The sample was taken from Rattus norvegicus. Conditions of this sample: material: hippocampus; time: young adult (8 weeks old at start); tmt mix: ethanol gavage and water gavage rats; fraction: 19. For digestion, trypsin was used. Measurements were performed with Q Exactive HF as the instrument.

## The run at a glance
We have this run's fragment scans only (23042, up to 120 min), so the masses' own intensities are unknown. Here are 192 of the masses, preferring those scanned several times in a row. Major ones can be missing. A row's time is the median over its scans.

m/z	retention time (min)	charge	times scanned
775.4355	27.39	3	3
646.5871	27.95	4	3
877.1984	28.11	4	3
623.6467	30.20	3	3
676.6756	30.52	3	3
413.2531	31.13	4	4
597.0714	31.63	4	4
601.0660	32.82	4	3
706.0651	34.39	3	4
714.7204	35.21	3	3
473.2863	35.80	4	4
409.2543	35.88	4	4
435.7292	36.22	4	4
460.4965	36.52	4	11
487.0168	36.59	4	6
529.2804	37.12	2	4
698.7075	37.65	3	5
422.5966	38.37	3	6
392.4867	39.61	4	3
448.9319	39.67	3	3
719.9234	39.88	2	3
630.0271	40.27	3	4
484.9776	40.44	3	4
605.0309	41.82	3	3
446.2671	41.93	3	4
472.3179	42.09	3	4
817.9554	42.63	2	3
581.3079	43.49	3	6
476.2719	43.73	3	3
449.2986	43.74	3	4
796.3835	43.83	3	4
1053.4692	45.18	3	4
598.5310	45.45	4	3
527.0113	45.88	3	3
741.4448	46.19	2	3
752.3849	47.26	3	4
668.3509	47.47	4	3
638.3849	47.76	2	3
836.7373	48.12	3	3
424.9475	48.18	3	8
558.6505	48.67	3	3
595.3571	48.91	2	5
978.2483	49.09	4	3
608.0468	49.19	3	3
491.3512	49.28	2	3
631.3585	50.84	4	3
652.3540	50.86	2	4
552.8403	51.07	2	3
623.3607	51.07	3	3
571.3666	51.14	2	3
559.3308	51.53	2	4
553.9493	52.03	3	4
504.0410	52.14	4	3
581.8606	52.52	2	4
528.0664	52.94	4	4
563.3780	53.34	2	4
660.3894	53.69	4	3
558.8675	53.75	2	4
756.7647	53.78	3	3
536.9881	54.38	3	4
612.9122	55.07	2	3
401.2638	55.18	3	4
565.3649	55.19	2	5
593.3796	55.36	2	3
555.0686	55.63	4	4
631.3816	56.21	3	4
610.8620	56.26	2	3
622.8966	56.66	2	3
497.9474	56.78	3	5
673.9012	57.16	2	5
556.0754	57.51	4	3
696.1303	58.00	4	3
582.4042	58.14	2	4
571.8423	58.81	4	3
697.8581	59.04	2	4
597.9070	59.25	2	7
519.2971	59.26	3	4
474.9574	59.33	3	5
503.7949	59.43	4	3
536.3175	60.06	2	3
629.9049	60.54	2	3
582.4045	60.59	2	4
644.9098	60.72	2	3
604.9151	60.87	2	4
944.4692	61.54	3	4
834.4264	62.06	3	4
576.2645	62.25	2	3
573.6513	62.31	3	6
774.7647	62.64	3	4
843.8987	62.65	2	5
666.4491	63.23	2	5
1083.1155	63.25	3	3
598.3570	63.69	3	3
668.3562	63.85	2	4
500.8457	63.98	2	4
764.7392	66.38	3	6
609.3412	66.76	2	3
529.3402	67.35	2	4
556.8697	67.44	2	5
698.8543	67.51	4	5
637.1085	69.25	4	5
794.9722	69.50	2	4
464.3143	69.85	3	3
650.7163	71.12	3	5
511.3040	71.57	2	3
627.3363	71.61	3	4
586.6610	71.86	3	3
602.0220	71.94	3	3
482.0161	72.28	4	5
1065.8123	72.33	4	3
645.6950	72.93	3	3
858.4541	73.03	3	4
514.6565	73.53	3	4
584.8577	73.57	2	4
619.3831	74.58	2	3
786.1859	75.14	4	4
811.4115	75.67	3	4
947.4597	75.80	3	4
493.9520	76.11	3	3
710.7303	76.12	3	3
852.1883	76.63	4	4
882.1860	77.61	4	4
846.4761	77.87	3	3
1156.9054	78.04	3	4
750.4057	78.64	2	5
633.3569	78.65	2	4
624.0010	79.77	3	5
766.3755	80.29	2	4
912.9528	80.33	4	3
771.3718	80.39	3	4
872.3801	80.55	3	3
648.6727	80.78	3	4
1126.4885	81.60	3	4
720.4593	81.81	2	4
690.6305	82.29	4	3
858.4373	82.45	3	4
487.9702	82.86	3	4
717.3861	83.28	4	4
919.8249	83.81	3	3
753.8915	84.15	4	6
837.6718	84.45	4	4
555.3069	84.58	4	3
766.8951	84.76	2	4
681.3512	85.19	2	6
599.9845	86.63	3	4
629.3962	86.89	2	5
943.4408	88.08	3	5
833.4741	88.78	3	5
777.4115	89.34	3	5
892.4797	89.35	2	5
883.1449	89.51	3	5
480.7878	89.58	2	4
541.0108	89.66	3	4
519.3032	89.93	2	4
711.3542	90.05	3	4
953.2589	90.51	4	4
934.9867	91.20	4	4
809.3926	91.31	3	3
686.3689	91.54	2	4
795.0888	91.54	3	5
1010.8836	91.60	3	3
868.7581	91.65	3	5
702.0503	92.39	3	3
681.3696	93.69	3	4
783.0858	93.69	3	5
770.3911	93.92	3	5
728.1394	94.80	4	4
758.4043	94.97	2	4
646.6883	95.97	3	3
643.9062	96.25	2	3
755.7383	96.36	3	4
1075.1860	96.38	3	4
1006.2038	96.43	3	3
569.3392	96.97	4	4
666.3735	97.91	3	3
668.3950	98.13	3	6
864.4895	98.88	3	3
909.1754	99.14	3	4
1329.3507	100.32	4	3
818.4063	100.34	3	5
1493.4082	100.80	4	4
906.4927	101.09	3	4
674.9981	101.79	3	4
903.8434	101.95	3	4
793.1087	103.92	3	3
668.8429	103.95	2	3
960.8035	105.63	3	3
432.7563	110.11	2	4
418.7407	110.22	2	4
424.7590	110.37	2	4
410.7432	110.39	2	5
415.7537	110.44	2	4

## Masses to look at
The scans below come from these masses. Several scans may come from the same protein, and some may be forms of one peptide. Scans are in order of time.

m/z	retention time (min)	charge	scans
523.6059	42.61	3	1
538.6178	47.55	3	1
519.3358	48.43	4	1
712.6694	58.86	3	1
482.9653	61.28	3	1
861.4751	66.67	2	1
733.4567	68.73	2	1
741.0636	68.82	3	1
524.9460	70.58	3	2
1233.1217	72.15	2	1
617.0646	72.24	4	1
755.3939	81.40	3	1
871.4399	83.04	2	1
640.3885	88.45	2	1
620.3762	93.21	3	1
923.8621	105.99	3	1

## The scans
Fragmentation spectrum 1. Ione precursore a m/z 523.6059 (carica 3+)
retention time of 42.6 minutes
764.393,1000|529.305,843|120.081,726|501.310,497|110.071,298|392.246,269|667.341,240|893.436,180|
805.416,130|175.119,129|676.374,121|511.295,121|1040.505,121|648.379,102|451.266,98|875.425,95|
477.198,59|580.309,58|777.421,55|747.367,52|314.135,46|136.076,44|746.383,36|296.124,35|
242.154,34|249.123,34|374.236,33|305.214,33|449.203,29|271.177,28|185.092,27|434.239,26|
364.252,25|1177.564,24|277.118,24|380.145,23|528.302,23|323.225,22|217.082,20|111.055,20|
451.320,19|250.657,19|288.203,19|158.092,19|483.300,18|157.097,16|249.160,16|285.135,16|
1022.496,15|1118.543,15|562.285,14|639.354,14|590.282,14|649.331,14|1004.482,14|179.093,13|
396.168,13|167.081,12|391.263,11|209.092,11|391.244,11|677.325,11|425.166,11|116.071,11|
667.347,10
Annotation: {"y1": 175.119, "y2": 288.203, "y3": 451.266, "y4": 580.309, "y5": 667.341, "y6": 764.393, "y7": 893.436, "y8": 1040.505, "y9": 1177.564, "b1": 392.246, "b2": 529.305, "b3": 676.374, "b4": 805.416, "b7": 1118.543, "y1-NH3": 158.092, "y2-NH3": 271.177, "y3-NH3": 434.239, "y5-H2O": 649.331, "y6-H2O": 746.383, "y6-NH3": 747.367, "y7-H2O": 875.425, "y8-H2O": 1022.496, "b2-H2O": 511.295, "a1": 364.252, "a2": 501.310, "a3": 648.379, "a4": 777.421, "internal-PS-CO": 157.097, "internal-PS-H2O": 167.081, "internal-PS": 185.092, "internal-SE": 217.082, "internal-FE-CO": 249.123, "internal-FE": 277.118, "internal-HF": 285.135, "internal-EPS-H2O": 296.124, "internal-EPS": 314.135, "internal-SEY": 380.145, "internal-PSEY": 477.198, "internal-PSEYI": 590.282, "imm. H": 110.071, "imm. F": 120.081, "imm. Y": 136.076, "cleaved tag": 305.214}
Top hit: (tmtpro)-SHFEPSEYIR
Estimated confidence: 99%
Source protein: Aconitate hydratase, mitochondrial (Aco2, Q9ER34)

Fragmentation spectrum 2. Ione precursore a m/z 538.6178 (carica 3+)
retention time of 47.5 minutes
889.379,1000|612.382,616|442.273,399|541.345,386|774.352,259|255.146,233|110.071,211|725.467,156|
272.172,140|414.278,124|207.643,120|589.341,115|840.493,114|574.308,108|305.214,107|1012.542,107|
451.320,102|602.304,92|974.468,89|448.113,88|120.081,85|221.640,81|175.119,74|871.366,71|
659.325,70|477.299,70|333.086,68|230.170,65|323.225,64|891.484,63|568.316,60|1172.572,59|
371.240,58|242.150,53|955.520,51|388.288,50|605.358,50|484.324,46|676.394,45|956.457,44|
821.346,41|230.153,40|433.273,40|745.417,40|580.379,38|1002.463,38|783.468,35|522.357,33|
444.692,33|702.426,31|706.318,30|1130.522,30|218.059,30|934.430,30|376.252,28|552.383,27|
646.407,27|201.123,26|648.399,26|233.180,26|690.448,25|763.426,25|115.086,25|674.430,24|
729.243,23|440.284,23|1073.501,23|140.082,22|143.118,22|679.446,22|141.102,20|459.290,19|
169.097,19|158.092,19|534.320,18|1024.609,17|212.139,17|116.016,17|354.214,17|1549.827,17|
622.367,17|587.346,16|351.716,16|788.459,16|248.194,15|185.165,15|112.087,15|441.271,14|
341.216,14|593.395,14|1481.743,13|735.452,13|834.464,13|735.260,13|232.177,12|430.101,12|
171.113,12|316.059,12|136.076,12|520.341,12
Annotation: {"y1": 175.119, "y2": 272.172, "y3": 371.240, "y4": 484.324, "y5": 541.345, "y6": 612.382, "y7": 725.467, "y8": 840.493, "y9": 955.520, "y10": 1012.542, "y11": 1172.572, "b1": 442.273, "b1²⁺": 221.640, "b2": 602.304, "b3": 659.325, "b4": 774.352, "b5": 889.379, "b6": 1002.463, "b7": 1073.501, "b8": 1130.522, "y1-NH3": 158.092, "y2-NH3": 255.146, "y3-NH3": 354.214, "b5-H2O": 871.366, "a1": 414.278, "a2": 574.308, "a6": 974.468, "internal-GL-CO": 143.118, "internal-GL": 171.113, "internal-C(cam)G": 218.059, "internal-IAG": 242.150, "internal-C(cam)GD": 333.086, "internal-AGLV": 341.216, "internal-C(cam)GDD": 448.113, "imm. H": 110.071, "imm. R-NH3": 112.087, "cleaved tag": 305.214}
Top hit: (tmtpro)-HC(cam)GDDIAGLVPR
Estimated confidence: 99%
Source protein: UPF2, regulator of nonsense mediated mRNA decay (Upf2, A0ABK0L3P4)

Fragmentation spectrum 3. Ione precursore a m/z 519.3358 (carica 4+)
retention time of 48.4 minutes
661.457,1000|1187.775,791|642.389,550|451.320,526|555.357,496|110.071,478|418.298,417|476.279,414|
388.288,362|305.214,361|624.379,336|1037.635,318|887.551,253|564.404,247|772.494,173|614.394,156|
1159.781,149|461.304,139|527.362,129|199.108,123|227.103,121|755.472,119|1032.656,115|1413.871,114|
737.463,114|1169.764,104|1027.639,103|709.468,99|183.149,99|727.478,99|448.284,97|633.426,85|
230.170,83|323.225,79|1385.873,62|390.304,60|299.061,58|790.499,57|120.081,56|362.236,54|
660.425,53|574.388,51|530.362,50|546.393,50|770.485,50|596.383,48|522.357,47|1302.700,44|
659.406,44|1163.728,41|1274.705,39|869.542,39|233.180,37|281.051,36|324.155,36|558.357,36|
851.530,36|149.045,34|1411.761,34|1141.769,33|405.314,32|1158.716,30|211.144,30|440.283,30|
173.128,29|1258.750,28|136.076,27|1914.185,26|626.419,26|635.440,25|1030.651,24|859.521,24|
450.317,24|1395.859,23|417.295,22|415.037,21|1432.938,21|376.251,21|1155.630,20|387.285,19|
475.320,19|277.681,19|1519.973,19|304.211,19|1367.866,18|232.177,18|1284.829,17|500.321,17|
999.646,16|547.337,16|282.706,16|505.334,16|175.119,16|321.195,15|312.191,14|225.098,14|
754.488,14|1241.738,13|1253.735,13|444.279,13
Annotation: {"y1": 451.320, "y2": 564.404, "y2²⁺": 282.706, "y3": 661.457, "y4": 790.499, "y5": 887.551, "y5²⁺": 444.279, "y6²⁺": 660.425, "y7": 1432.938, "y8": 1519.973, "b1": 418.298, "b2": 555.357, "b3": 642.389, "b4": 755.472, "b5": 1187.775, "b6": 1284.829, "b7": 1413.871, "y2-H2O": 546.393, "y4-H2O": 772.494, "y5-H2O": 869.542, "b3-H2O": 624.379, "b4-H2O": 737.463, "b5-H2O": 1169.764, "b7-H2O": 1395.859, "a1": 390.304, "a2": 527.362, "a3": 614.394, "a4": 727.478, "a5": 1159.781, "a7": 1385.873, "internal-PL-CO": 183.149, "internal-PE-CO": 199.108, "internal-PL": 211.144, "internal-HS": 225.098, "internal-PE": 227.103, "internal-PEP": 324.155, "internal-K(tmtpro)P": 530.362, "internal-SLK(tmtpro)": 633.426, "internal-K(tmtpro)PE": 659.406, "internal-HSLK(tmtpro)": 770.485, "imm. H": 110.071, "cleaved tag": 305.214}
Top hit: (tmtpro)-LHSLK(tmtpro)PEPLK(tmtpro)
Estimated confidence: 99%
Source protein: Ribosomal protein S6 kinase delta-1 (Rps6kc1, A0A0G2KB60)

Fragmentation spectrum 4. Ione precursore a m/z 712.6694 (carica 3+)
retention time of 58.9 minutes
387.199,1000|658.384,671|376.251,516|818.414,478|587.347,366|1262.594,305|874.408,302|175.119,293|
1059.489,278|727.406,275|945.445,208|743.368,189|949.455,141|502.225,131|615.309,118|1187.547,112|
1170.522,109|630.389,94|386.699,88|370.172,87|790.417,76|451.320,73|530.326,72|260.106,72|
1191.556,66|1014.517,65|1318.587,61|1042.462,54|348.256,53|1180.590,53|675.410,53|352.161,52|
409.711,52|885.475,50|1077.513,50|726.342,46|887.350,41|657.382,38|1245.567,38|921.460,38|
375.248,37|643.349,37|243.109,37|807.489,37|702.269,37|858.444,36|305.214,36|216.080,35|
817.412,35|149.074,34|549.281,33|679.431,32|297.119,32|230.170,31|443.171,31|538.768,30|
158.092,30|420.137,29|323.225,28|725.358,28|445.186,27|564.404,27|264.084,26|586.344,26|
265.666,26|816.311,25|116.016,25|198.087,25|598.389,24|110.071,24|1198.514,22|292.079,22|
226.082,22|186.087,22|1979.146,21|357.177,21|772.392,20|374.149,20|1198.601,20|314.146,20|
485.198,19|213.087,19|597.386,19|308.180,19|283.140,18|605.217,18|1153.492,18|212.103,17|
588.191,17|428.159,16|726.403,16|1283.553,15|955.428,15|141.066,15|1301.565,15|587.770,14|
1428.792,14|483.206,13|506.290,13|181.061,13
Annotation: {"y1": 175.119, "y3": 387.199, "y4": 502.225, "y5": 615.309, "y6": 743.368, "y7": 874.408, "y8": 945.445, "y9": 1059.489, "y10": 1187.547, "y11": 1318.587, "b1": 376.251, "b3": 530.326, "b4": 587.347, "b5": 658.384, "b6": 818.414, "b7": 949.455, "b8": 1077.513, "b9": 1191.556, "b10": 1262.594, "y1-NH3": 158.092, "y3-NH3": 370.172, "y4-NH3": 485.198, "y6-H2O": 725.358, "y6-NH3": 726.342, "y9-NH3": 1042.462, "y10-NH3": 1170.522, "y11-NH3": 1301.565, "b10-NH3": 1245.567, "a1": 348.256, "a5": 630.389, "a6": 790.417, "a7": 921.460, "internal-NA": 186.087, "internal-PGG": 212.103, "internal-DP": 213.087, "internal-QN": 243.109, "internal-MQ": 260.106, "internal-C(cam)M-CO": 264.084, "internal-PGGA": 283.140, "internal-C(cam)M": 292.079, "internal-QNA": 314.146, "internal-QLD": 357.177, "internal-MQN": 374.149, "internal-C(cam)MQ": 420.137, "internal-PGGAC(cam)": 443.171, "internal-MQNA": 445.186, "cleaved tag": 305.214}
Top hit: (tmtpro)-APGGAC(cam)MQNAMQLDPDR
Estimated confidence: 99%
Source protein: ADP-ribosylhydrolase ARH1 (Adprh, Q02589)

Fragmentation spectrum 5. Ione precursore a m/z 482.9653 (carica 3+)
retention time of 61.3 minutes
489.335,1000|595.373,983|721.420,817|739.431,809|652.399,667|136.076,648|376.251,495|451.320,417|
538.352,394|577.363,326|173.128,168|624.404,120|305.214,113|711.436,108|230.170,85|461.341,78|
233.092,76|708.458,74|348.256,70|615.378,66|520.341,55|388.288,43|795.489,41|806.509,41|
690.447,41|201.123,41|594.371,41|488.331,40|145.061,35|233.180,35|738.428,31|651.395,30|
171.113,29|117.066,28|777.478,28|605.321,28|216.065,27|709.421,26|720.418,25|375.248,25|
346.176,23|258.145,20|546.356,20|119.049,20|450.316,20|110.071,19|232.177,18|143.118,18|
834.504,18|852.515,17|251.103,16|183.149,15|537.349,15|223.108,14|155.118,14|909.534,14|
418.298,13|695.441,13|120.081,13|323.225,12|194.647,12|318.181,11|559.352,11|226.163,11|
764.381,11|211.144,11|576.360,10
Annotation: {"y1": 451.320, "y1²⁺": 226.163, "y2": 538.352, "y3": 595.373, "y4": 708.458, "y5": 795.489, "b1": 376.251, "b2": 489.335, "b3": 652.399, "b4": 739.431, "b5": 852.515, "b6": 909.534, "y2-H2O": 520.341, "y3-H2O": 577.363, "y4-H2O": 690.447, "y5-H2O": 777.478, "b4-H2O": 721.420, "b5-H2O": 834.504, "a1": 348.256, "a2": 461.341, "a3": 624.404, "a4": 711.436, "internal-GS-CO": 117.066, "internal-LG-CO": 143.118, "internal-GS": 145.061, "internal-LG": 171.113, "internal-SL-CO": 173.128, "internal-SL": 201.123, "internal-YS-CO": 223.108, "internal-YS-H2O": 233.092, "internal-YS": 251.103, "internal-SLG": 258.145, "imm. Y": 136.076, "cleaved tag": 305.214}
Top hit: (tmtpro)-ALYSLGSK(tmtpro)
Estimated confidence: 99%
Source protein: ADP-ribosylhydrolase ARH1 (Adprh, Q02589)

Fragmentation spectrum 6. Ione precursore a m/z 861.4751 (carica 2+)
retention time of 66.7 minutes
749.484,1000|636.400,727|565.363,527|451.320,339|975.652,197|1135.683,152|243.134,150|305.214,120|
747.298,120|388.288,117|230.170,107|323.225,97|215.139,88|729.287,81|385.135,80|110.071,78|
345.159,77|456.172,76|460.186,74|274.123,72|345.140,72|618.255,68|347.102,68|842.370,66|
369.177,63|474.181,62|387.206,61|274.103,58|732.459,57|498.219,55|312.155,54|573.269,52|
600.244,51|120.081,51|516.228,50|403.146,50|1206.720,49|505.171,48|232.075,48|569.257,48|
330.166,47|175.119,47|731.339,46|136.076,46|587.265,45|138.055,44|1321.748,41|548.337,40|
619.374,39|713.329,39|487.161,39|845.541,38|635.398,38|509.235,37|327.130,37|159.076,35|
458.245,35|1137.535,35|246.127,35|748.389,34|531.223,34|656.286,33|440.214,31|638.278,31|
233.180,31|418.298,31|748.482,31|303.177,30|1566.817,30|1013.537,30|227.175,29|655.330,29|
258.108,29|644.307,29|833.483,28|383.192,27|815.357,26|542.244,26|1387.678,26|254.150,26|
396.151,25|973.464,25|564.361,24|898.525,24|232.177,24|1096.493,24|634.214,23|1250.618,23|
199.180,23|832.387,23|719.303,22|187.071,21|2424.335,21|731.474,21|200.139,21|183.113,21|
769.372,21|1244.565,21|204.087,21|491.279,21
Annotation: {"y1": 451.320, "y2": 565.363, "y3": 636.400, "y4": 749.484, "y6": 975.652, "y7": 1135.683, "y8": 1206.720, "y9": 1321.748, "b2": 243.134, "b3": 330.166, "b5": 516.228, "b6": 587.265, "b7": 747.298, "b9": 973.464, "y2-NH3": 548.337, "y3-NH3": 619.374, "y4-H2O": 731.474, "y4-NH3": 732.459, "y5-NH3": 845.541, "b3-H2O": 312.155, "b4-H2O": 383.192, "b5-H2O": 498.219, "b6-H2O": 569.257, "b7-H2O": 729.287, "b8-H2O": 842.370, "a2": 215.139, "a7": 719.303, "internal-SA": 159.076, "internal-AD": 187.071, "internal-LI-CO": 199.180, "internal-LI": 227.175, "internal-AC(cam)": 232.075, "internal-C(cam)L-CO": 246.127, "internal-ADA": 258.108, "internal-SAD": 274.103, "internal-C(cam)L": 274.123, "internal-SADA": 345.140, "internal-AC(cam)L": 345.159, "internal-DAC(cam)": 347.102, "internal-C(cam)LI": 387.206, "internal-ESAD": 403.146, "internal-AC(cam)LI": 458.245, "internal-DAC(cam)L": 460.186, "cleaved tag": 305.214}
Top hit: IESADAC(cam)LILANK(tmtpro)
Estimated confidence: 99%
Source protein: Calcium-activated potassium channel subunit alpha-1 (Kcnma1, Q62976)

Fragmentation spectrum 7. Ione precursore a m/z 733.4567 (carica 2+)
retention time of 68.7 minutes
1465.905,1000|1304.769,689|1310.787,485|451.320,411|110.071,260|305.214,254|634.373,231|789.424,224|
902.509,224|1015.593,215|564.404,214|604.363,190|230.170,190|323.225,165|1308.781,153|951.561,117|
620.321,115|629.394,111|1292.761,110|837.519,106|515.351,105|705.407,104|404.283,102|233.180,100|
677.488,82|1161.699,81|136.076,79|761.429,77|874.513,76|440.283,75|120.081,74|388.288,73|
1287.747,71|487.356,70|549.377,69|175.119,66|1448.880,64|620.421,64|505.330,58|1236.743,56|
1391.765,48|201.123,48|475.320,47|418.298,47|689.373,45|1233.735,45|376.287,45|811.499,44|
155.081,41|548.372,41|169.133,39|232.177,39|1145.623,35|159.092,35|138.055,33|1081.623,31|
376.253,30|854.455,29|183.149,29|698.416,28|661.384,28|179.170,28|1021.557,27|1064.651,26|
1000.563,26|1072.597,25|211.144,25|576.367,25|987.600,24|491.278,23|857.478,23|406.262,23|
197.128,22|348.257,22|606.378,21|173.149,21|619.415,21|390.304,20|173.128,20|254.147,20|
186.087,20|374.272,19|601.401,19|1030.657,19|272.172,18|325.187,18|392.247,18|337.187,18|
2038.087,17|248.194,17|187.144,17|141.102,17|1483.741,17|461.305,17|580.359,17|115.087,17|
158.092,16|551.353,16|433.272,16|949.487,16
Annotation: {"y1": 451.320, "y2": 564.404, "y3": 677.488, "y4": 837.519, "y5": 951.561, "y6": 1064.651, "b2": 515.351, "b3": 629.394, "b4": 789.424, "b5": 902.509, "b6": 1015.593, "a1": 374.272, "a2": 487.356, "a3": 601.401, "a4": 761.429, "a5": 874.513, "a6": 987.600, "precursor": 1465.905, "cleaved tag": 305.214}
Top hit: (tmtpro)-PLNC(cam)IIK(tmtpro)
Estimated confidence: 98%
Source protein: Aconitate hydratase, mitochondrial (Aco2, Q9ER34)

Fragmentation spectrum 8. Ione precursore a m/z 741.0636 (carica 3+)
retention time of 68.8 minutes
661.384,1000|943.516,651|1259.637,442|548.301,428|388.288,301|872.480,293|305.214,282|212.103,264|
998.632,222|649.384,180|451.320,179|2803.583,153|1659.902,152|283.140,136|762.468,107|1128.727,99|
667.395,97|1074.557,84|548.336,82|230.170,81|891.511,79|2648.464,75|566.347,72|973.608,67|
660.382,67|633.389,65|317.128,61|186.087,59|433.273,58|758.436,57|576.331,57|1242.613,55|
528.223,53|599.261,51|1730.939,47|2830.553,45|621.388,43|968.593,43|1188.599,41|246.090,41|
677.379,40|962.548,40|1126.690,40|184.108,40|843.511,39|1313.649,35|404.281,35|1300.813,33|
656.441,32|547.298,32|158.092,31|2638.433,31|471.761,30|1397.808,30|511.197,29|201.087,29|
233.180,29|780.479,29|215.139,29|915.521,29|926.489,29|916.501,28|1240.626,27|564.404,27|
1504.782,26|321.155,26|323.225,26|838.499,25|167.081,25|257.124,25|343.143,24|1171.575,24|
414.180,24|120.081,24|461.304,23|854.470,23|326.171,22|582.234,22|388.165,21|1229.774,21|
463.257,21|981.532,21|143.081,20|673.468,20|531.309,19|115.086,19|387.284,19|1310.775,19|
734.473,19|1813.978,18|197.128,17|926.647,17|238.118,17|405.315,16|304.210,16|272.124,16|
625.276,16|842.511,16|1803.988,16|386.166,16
Annotation: no ion series assigned
Top hit: no reliable match

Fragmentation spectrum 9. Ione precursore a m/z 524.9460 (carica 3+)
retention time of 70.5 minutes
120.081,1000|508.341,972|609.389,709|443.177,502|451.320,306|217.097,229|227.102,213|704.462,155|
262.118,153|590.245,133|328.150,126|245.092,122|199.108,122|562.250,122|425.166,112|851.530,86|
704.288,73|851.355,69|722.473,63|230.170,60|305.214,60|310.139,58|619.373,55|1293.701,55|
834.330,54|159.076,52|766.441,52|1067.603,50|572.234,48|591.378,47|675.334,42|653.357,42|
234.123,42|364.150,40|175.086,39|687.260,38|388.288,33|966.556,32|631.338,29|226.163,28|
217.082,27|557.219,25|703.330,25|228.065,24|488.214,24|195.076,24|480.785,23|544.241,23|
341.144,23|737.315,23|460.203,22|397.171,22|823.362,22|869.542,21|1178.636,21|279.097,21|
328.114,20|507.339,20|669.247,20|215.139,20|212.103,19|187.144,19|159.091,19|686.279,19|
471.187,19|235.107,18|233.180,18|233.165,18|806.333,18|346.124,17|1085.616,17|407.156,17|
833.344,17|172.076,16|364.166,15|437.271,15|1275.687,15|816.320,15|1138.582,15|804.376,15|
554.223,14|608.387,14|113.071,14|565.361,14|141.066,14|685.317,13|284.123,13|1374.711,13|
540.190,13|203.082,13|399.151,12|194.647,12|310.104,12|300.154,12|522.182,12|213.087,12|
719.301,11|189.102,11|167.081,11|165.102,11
Annotation: {"y1": 451.320, "y1²⁺": 226.163, "y2": 508.341, "y3": 609.389, "y4": 722.473, "y5": 869.542, "y7": 1085.616, "b2": 262.118, "b4": 488.214, "b6": 704.288, "b7": 851.355, "y3-H2O": 591.378, "y4-H2O": 704.462, "y5-H2O": 851.530, "y6-H2O": 966.556, "y7-H2O": 1067.603, "y9-H2O": 1293.701, "b2-NH3": 245.092, "b4-NH3": 471.187, "b5-NH3": 572.234, "b6-H2O": 686.279, "b6-NH3": 687.260, "b7-H2O": 833.344, "b7-NH3": 834.330, "a2": 234.123, "a7": 823.362, "internal-TG-H2O": 141.066, "internal-TG": 159.076, "internal-LT-CO": 187.144, "internal-PE-CO": 199.108, "internal-NP": 212.103, "internal-LT": 215.139, "internal-TD": 217.082, "internal-PE": 227.102, "internal-PET-H2O": 310.139, "internal-ETD-H2O": 328.114, "internal-PET": 328.150, "internal-NPE": 341.144, "internal-ETD": 346.124, "internal-TDF": 364.150, "internal-PETD": 443.177, "internal-PETDF": 590.245, "internal-PETDFL": 703.330, "imm. F": 120.081, "cleaved tag": 305.214}
Top hit: FNPETDFLTGK(tmtpro)
Estimated confidence: 99%
Source protein: Aconitate hydratase, mitochondrial (Aco2, Q9ER34)

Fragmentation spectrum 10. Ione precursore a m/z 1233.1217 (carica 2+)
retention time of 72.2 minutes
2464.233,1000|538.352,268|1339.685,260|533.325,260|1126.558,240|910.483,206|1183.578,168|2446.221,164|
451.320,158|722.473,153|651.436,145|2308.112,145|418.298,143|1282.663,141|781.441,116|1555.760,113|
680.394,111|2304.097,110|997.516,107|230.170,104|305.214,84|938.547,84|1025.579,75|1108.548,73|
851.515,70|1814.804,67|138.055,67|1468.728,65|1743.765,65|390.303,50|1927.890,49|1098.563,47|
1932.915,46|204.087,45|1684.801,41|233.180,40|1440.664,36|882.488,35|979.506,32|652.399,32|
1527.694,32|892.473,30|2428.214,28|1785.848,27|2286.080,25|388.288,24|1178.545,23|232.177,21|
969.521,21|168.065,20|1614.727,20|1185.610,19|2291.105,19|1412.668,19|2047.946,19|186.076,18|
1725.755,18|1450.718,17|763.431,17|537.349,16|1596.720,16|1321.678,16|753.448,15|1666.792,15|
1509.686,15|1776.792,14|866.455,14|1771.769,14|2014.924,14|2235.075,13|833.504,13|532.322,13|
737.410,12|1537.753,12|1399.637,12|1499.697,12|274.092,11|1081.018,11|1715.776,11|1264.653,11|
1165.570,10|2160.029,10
Annotation: {"y1": 451.320, "y2": 538.352, "y3": 651.436, "y4": 722.473, "y5": 851.515, "y6": 938.547, "y7": 1025.579, "y8": 1185.610, "y9": 1282.663, "y10": 1339.685, "y11": 1468.728, "y12": 1555.760, "y13": 1684.801, "y14": 1785.848, "y15": 1932.915, "y16": 2047.946, "b1": 418.298, "b2": 533.325, "b3": 680.394, "b4": 781.441, "b5": 910.483, "b6": 997.516, "b7": 1126.558, "b8": 1183.578, "b10": 1440.664, "b11": 1527.694, "b12": 1614.727, "b13": 1743.765, "b14": 1814.804, "b15": 1927.890, "b16": 2014.924, "y5-H2O": 833.504, "y9-H2O": 1264.653, "y10-H2O": 1321.678, "y11-H2O": 1450.718, "y12-H2O": 1537.753, "y13-H2O": 1666.792, "b4-H2O": 763.431, "b5-H2O": 892.473, "b6-H2O": 979.506, "b7-H2O": 1108.548, "b8-H2O": 1165.570, "b11-H2O": 1509.686, "b12-H2O": 1596.720, "b13-H2O": 1725.755, "a1": 390.303, "a3": 652.399, "a4": 753.448, "a5": 882.488, "a6": 969.521, "a7": 1098.563, "a10": 1412.668, "a11": 1499.697, "a13": 1715.776, "cleaved tag": 305.214}
Top hit: (tmtpro)-LDFTESEGPC(cam)SSEALSK(tmtpro)
Estimated confidence: 99%
Source protein: Eukaryotic translation initiation factor 4 gamma, 3 (Eif4g3, A0A8I6A378)

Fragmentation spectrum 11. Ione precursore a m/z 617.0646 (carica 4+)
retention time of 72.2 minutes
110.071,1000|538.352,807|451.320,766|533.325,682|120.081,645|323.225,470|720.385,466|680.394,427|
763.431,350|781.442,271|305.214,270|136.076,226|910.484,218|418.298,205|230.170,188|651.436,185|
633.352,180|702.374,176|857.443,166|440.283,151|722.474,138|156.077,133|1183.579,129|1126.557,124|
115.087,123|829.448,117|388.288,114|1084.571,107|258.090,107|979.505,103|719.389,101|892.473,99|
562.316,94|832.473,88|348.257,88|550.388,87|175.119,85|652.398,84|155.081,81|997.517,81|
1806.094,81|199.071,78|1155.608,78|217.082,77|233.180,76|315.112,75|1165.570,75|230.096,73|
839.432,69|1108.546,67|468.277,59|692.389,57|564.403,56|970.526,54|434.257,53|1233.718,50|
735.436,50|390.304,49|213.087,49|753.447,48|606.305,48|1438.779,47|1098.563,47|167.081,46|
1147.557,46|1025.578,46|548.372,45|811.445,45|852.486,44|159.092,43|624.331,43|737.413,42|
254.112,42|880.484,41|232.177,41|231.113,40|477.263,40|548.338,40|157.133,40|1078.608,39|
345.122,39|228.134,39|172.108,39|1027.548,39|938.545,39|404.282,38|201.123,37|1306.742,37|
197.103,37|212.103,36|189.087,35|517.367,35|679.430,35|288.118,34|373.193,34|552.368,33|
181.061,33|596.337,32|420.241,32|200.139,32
The same neutral mass as scan 10, at another charge and at about the same time. The peaks in common include scan 10's b7, b8, y1, y2, y3, y4, y6 and y7.
Annotation: {"y1": 451.320, "y2": 538.352, "y3": 651.436, "y4": 722.474, "y6": 938.545, "y7": 1025.578, "b1": 418.298, "b2": 533.325, "b3": 680.394, "b4": 781.442, "b5": 910.484, "b6": 997.517, "b7": 1126.557, "b8": 1183.579, "b4-H2O": 763.431, "b5-H2O": 892.473, "b6-H2O": 979.505, "b7-H2O": 1108.546, "b8-H2O": 1165.570, "a1": 390.304, "a3": 652.398, "a4": 753.447, "a7": 1098.563, "internal-GP": 155.081, "internal-ES-CO": 189.087, "internal-ES-H2O": 199.071, "internal-LS": 201.123, "internal-ES": 217.082, "internal-PC(cam)-CO": 230.096, "internal-PC(cam)": 258.090, "internal-SEA": 288.118, "internal-GPC(cam)": 315.112, "internal-PC(cam)S": 345.122, "imm. F": 120.081, "cleaved tag": 305.214}
Top hit: (tmtpro)-LDFTESEGPC(cam)SSEALSK(tmtpro)
Estimated confidence: 99%
Source protein: Eukaryotic translation initiation factor 4 gamma, 3 (Eif4g3, A0A8I6A378)

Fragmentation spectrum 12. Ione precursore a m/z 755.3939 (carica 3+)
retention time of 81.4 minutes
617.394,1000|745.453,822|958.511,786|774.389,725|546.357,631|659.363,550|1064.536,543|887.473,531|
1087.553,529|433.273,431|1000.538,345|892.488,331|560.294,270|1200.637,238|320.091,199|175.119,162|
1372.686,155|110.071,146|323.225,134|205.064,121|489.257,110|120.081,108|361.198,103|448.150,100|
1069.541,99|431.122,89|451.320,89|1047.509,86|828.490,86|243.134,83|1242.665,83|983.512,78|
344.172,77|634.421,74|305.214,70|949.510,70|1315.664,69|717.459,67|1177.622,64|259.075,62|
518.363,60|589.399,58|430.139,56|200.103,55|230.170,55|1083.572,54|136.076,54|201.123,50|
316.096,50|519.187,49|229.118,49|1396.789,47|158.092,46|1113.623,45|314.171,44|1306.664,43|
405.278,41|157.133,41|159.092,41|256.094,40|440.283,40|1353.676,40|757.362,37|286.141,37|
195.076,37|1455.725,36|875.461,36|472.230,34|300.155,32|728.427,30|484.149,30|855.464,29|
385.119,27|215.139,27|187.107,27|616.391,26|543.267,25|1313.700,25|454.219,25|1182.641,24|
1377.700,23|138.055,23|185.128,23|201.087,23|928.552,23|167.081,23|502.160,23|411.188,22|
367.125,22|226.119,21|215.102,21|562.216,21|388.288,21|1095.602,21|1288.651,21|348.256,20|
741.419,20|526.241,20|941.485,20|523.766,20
Annotation: {"y1": 175.119, "y2": 361.198, "y3": 489.257, "y4": 560.294, "y5": 659.363, "y6": 774.389, "y7": 887.473, "y8": 958.511, "y9": 1087.553, "y10": 1200.637, "y11": 1315.664, "y12": 1372.686, "b1": 433.273, "b2": 546.357, "b3": 617.394, "b4": 745.453, "b5": 892.488, "b6": 949.510, "b7": 1064.536, "b8": 1177.622, "b9": 1306.664, "b10": 1377.700, "y1-NH3": 158.092, "y2-NH3": 344.172, "y3-NH3": 472.230, "y4-NH3": 543.267, "y6-NH3": 757.362, "y8-NH3": 941.485, "y9-H2O": 1069.541, "y13-CH4SO": 1455.725, "b4-NH3": 728.427, "b5-CH4SO": 828.490, "b5-NH3": 875.461, "b7-CH4SO": 1000.538, "b7-NH3": 1047.509, "b8-CH4SO": 1113.623, "b9-CH4SO": 1242.665, "b9-H2O": 1288.651, "b10-CH4SO": 1313.700, "a1": 405.278, "a2": 518.363, "a3": 589.399, "a4": 717.459, "internal-LA-CO": 157.133, "internal-LA": 185.128, "internal-DV-CO": 187.107, "internal-AQ": 200.103, "internal-EA": 201.087, "internal-DL-CO": 201.123, "internal-M(ox)G": 205.064, "internal-DV": 215.102, "internal-LE-CO": 215.139, "internal-DL": 229.118, "internal-LE": 243.134, "internal-GDL": 286.141, "internal-AID": 300.155, "internal-LEA": 314.171, "internal-M(ox)GD": 320.091, "internal-QM(ox)GD": 448.150, "imm. W": 159.092, "cleaved tag": 305.214}
Top hit: (tmtpro)-QLAQM(ox)GDLEAIDVAQWR
Estimated confidence: 99%
Source protein: ADP-ribosylhydrolase ARH1 (Adprh, Q02589)

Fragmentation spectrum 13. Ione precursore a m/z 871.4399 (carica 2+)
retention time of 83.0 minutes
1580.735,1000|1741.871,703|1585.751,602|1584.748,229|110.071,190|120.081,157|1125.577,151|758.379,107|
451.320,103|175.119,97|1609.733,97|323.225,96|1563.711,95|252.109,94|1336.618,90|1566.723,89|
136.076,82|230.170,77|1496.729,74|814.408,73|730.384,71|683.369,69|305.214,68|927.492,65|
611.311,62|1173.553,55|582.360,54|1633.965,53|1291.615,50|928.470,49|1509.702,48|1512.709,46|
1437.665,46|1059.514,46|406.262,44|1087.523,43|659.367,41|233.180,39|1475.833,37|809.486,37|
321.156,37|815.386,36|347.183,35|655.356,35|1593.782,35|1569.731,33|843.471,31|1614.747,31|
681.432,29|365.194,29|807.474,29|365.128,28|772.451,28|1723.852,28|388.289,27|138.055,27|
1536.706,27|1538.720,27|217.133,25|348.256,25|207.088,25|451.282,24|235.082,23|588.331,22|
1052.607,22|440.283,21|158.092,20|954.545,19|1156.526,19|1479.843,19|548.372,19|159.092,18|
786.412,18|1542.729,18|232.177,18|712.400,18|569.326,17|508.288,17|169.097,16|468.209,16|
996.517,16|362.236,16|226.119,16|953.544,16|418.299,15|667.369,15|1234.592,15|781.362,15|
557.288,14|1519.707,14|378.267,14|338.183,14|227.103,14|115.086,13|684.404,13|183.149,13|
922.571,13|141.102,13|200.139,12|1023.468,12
Annotation: {"y1": 175.119, "y2": 338.183, "y4": 508.288, "y5": 655.356, "y6": 815.386, "y7": 928.470, "y8": 1059.514, "y9": 1173.553, "y10": 1336.618, "b1": 406.262, "b2": 569.326, "b3": 683.369, "b4": 814.408, "b5": 927.492, "b6": 1087.523, "b7": 1234.592, "b8": 1291.615, "y1-NH3": 158.092, "y2-NH3": 321.156, "y9-NH3": 1156.526, "a1": 378.267, "a4": 786.412, "precursor": 1741.871, "imm. F": 120.081, "imm. Y": 136.076, "cleaved tag": 305.214}
Top hit: (tmtpro)-TYNMLC(cam)FGIYR
Estimated confidence: 99%
Source protein: Calcium-activated potassium channel subunit alpha-1 (Kcnma1, Q62976)

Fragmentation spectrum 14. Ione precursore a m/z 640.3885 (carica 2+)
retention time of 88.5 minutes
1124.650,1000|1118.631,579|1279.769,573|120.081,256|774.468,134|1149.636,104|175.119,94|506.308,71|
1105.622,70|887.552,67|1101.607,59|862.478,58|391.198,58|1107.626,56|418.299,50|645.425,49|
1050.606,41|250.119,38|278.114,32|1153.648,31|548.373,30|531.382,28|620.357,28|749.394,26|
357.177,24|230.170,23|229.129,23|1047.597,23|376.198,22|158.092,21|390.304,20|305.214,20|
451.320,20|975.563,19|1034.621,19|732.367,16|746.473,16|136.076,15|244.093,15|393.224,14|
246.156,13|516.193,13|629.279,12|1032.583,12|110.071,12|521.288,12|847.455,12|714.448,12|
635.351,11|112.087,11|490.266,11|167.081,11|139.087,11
Annotation: {"y1": 175.119, "y2": 246.156, "y3": 393.224, "y4": 506.308, "y5": 635.351, "y6": 749.394, "y7": 862.478, "b1": 418.299, "b2": 531.382, "b3": 645.425, "b4": 774.468, "b5": 887.552, "b6": 1034.621, "y1-NH3": 158.092, "y2-NH3": 229.129, "y3-NH3": 376.198, "y6-NH3": 732.367, "a1": 390.304, "a4": 746.473, "precursor": 1279.769, "internal-LNE": 357.177, "imm. R-NH3": 112.087, "imm. F": 120.081, "cleaved tag": 305.214}
Top hit: (tmtpro)-LLNELFAR
Estimated confidence: 99%
Source protein: Adenylate cyclase type 3 (Adcy3, P21932)

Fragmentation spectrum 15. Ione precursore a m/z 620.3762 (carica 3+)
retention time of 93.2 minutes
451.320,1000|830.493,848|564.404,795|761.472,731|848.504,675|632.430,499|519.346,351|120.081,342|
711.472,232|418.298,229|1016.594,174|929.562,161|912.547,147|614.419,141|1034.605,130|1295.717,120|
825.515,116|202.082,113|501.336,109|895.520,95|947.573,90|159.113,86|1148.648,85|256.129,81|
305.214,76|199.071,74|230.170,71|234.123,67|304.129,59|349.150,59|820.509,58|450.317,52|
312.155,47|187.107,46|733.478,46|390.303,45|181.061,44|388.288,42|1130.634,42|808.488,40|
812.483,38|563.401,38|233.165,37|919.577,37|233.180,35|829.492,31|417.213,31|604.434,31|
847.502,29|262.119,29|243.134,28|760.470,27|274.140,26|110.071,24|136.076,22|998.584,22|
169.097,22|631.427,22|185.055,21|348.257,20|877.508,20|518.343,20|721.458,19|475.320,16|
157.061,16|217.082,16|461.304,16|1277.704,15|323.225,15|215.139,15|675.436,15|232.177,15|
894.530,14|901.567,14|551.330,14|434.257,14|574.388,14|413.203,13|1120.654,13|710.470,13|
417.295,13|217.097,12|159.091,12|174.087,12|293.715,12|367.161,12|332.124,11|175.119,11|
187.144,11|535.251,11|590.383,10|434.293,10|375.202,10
Annotation: {"y1": 451.320, "y2": 564.404, "y3": 711.472, "y4": 825.515, "y5": 912.547, "b1": 418.298, "b2": 519.346, "b3": 632.430, "b4": 761.472, "b5": 848.504, "b6": 947.573, "b7": 1034.605, "b8": 1148.648, "b9": 1295.717, "y1-NH3": 434.293, "y4-NH3": 808.488, "y5-H2O": 894.530, "y5-NH3": 895.520, "b2-H2O": 501.336, "b3-H2O": 614.419, "b5-H2O": 830.493, "b6-H2O": 929.562, "b7-H2O": 1016.594, "b8-H2O": 1130.634, "b9-H2O": 1277.704, "a1": 390.303, "a3": 604.434, "a4": 733.478, "a5": 820.509, "a6": 919.577, "a8": 1120.654, "internal-SV-CO": 159.113, "internal-SV-H2O": 169.097, "internal-SN-CO": 174.087, "internal-SV": 187.107, "internal-TL-CO": 187.144, "internal-ES-H2O": 199.071, "internal-SN": 202.082, "internal-TL": 215.139, "internal-ES": 217.082, "internal-NF-CO": 234.123, "internal-LE": 243.134, "internal-SVS-H2O": 256.129, "internal-NF": 262.119, "internal-SVS": 274.140, "internal-SNF": 349.150, "internal-NFL": 375.202, "imm. F": 120.081, "cleaved tag": 305.214}
Top hit: (tmtpro)-ITLESVSNFLK(tmtpro)
Estimated confidence: 99%
Source protein: Calcium-activated potassium channel subunit alpha-1 (Kcnma1, Q62976)

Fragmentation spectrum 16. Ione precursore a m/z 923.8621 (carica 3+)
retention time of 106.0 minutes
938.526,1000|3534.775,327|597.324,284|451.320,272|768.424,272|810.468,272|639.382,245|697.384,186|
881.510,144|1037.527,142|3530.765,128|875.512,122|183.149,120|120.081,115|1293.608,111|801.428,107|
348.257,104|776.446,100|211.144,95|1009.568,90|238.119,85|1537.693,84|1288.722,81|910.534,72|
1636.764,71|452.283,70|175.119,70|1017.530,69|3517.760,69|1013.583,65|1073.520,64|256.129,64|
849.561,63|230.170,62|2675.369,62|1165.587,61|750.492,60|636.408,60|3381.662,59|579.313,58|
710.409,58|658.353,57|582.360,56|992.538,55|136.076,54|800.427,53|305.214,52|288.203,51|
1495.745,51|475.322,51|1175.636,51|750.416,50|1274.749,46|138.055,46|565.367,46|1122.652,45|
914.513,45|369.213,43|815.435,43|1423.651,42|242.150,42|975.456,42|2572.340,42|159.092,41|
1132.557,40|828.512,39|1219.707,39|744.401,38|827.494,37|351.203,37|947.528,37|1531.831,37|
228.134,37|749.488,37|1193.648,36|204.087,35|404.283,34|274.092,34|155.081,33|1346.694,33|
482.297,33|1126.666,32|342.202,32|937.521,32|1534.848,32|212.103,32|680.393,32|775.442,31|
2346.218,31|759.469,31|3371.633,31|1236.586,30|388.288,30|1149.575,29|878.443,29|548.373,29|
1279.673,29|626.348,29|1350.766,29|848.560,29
Annotation: {"y1": 451.320, "y2": 582.360, "y3": 639.382, "y4": 768.424, "y5": 881.510, "y6": 1009.568, "y7": 1122.652, "y9": 1350.766, "b1": 452.283, "b3": 626.348, "b4": 697.384, "b5": 810.468, "b6": 938.526, "b9": 1193.648, "b12": 1534.848, "y4-H2O": 750.416, "y6-NH3": 992.538, "b9-H2O": 1175.636, "b10-H2O": 1288.722, "a6": 910.534, "internal-PGT-H2O": 238.119, "internal-PGT": 256.129, "internal-LLD": 342.202, "internal-PGTL": 369.213, "internal-PGTLL": 482.297, "internal-PGTLLD": 597.324, "imm. F": 120.081, "cleaved tag": 305.214}
Top hit: (tmtpro)-FSSALQPGTLLDLLQIEGMK(tmtpro)
Estimated confidence: 99%
Source protein: Vacuolar protein sorting 37C (Yeast) (Predicted) (Vps37c, M0R461)

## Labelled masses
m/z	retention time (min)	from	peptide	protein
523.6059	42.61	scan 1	(tmtpro)-SHFEPSEYIR	Aco2
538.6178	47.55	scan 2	(tmtpro)-HC(cam)GDDIAGLVPR	Upf2
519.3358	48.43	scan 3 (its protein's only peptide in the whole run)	(tmtpro)-LHSLK(tmtpro)PEPLK(tmtpro)	Rps6kc1 (rests on one peptide)
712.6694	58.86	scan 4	(tmtpro)-APGGAC(cam)MQNAMQLDPDR	Adprh
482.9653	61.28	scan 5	(tmtpro)-ALYSLGSK(tmtpro)	Adprh
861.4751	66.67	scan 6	IESADAC(cam)LILANK(tmtpro)	Kcnma1
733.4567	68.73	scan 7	(tmtpro)-PLNC(cam)IIK(tmtpro)	Aco2
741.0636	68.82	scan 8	unlabelled	-
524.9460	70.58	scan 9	FNPETDFLTGK(tmtpro)	Aco2
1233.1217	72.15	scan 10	(tmtpro)-LDFTESEGPC(cam)SSEALSK(tmtpro)	Eif4g3
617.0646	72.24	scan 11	(tmtpro)-LDFTESEGPC(cam)SSEALSK(tmtpro)	Eif4g3
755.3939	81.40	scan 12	(tmtpro)-QLAQM(ox)GDLEAIDVAQWR	Adprh
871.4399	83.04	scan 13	(tmtpro)-TYNMLC(cam)FGIYR	Kcnma1
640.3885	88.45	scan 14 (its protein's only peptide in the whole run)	(tmtpro)-LLNELFAR	Adcy3 (rests on one peptide)
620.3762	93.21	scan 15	(tmtpro)-ITLESVSNFLK(tmtpro)	Kcnma1
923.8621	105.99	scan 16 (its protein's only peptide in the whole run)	(tmtpro)-FSSALQPGTLLDLLQIEGMK(tmtpro)	Vps37c (rests on one peptide)

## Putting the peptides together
- Scans 1, 7 and 9: 3 peptides of Aconitate hydratase, mitochondrial (Aco2, Q9ER34). These scans cover residues 35-44, 507-517 and 737-743 of its 780 residues.
- Scans 4, 5 and 12: 3 peptides of ADP-ribosylhydrolase ARH1 (Adprh, Q02589). These scans cover residues 41-57, 103-119 and 348-355 of its 362 residues.
- Scans 6, 13 and 15: 3 peptides of Calcium-activated potassium channel subunit alpha-1 (Kcnma1, Q62976). These scans cover residues 417-427, 482-494 and 1103-1113 of its 1209 residues.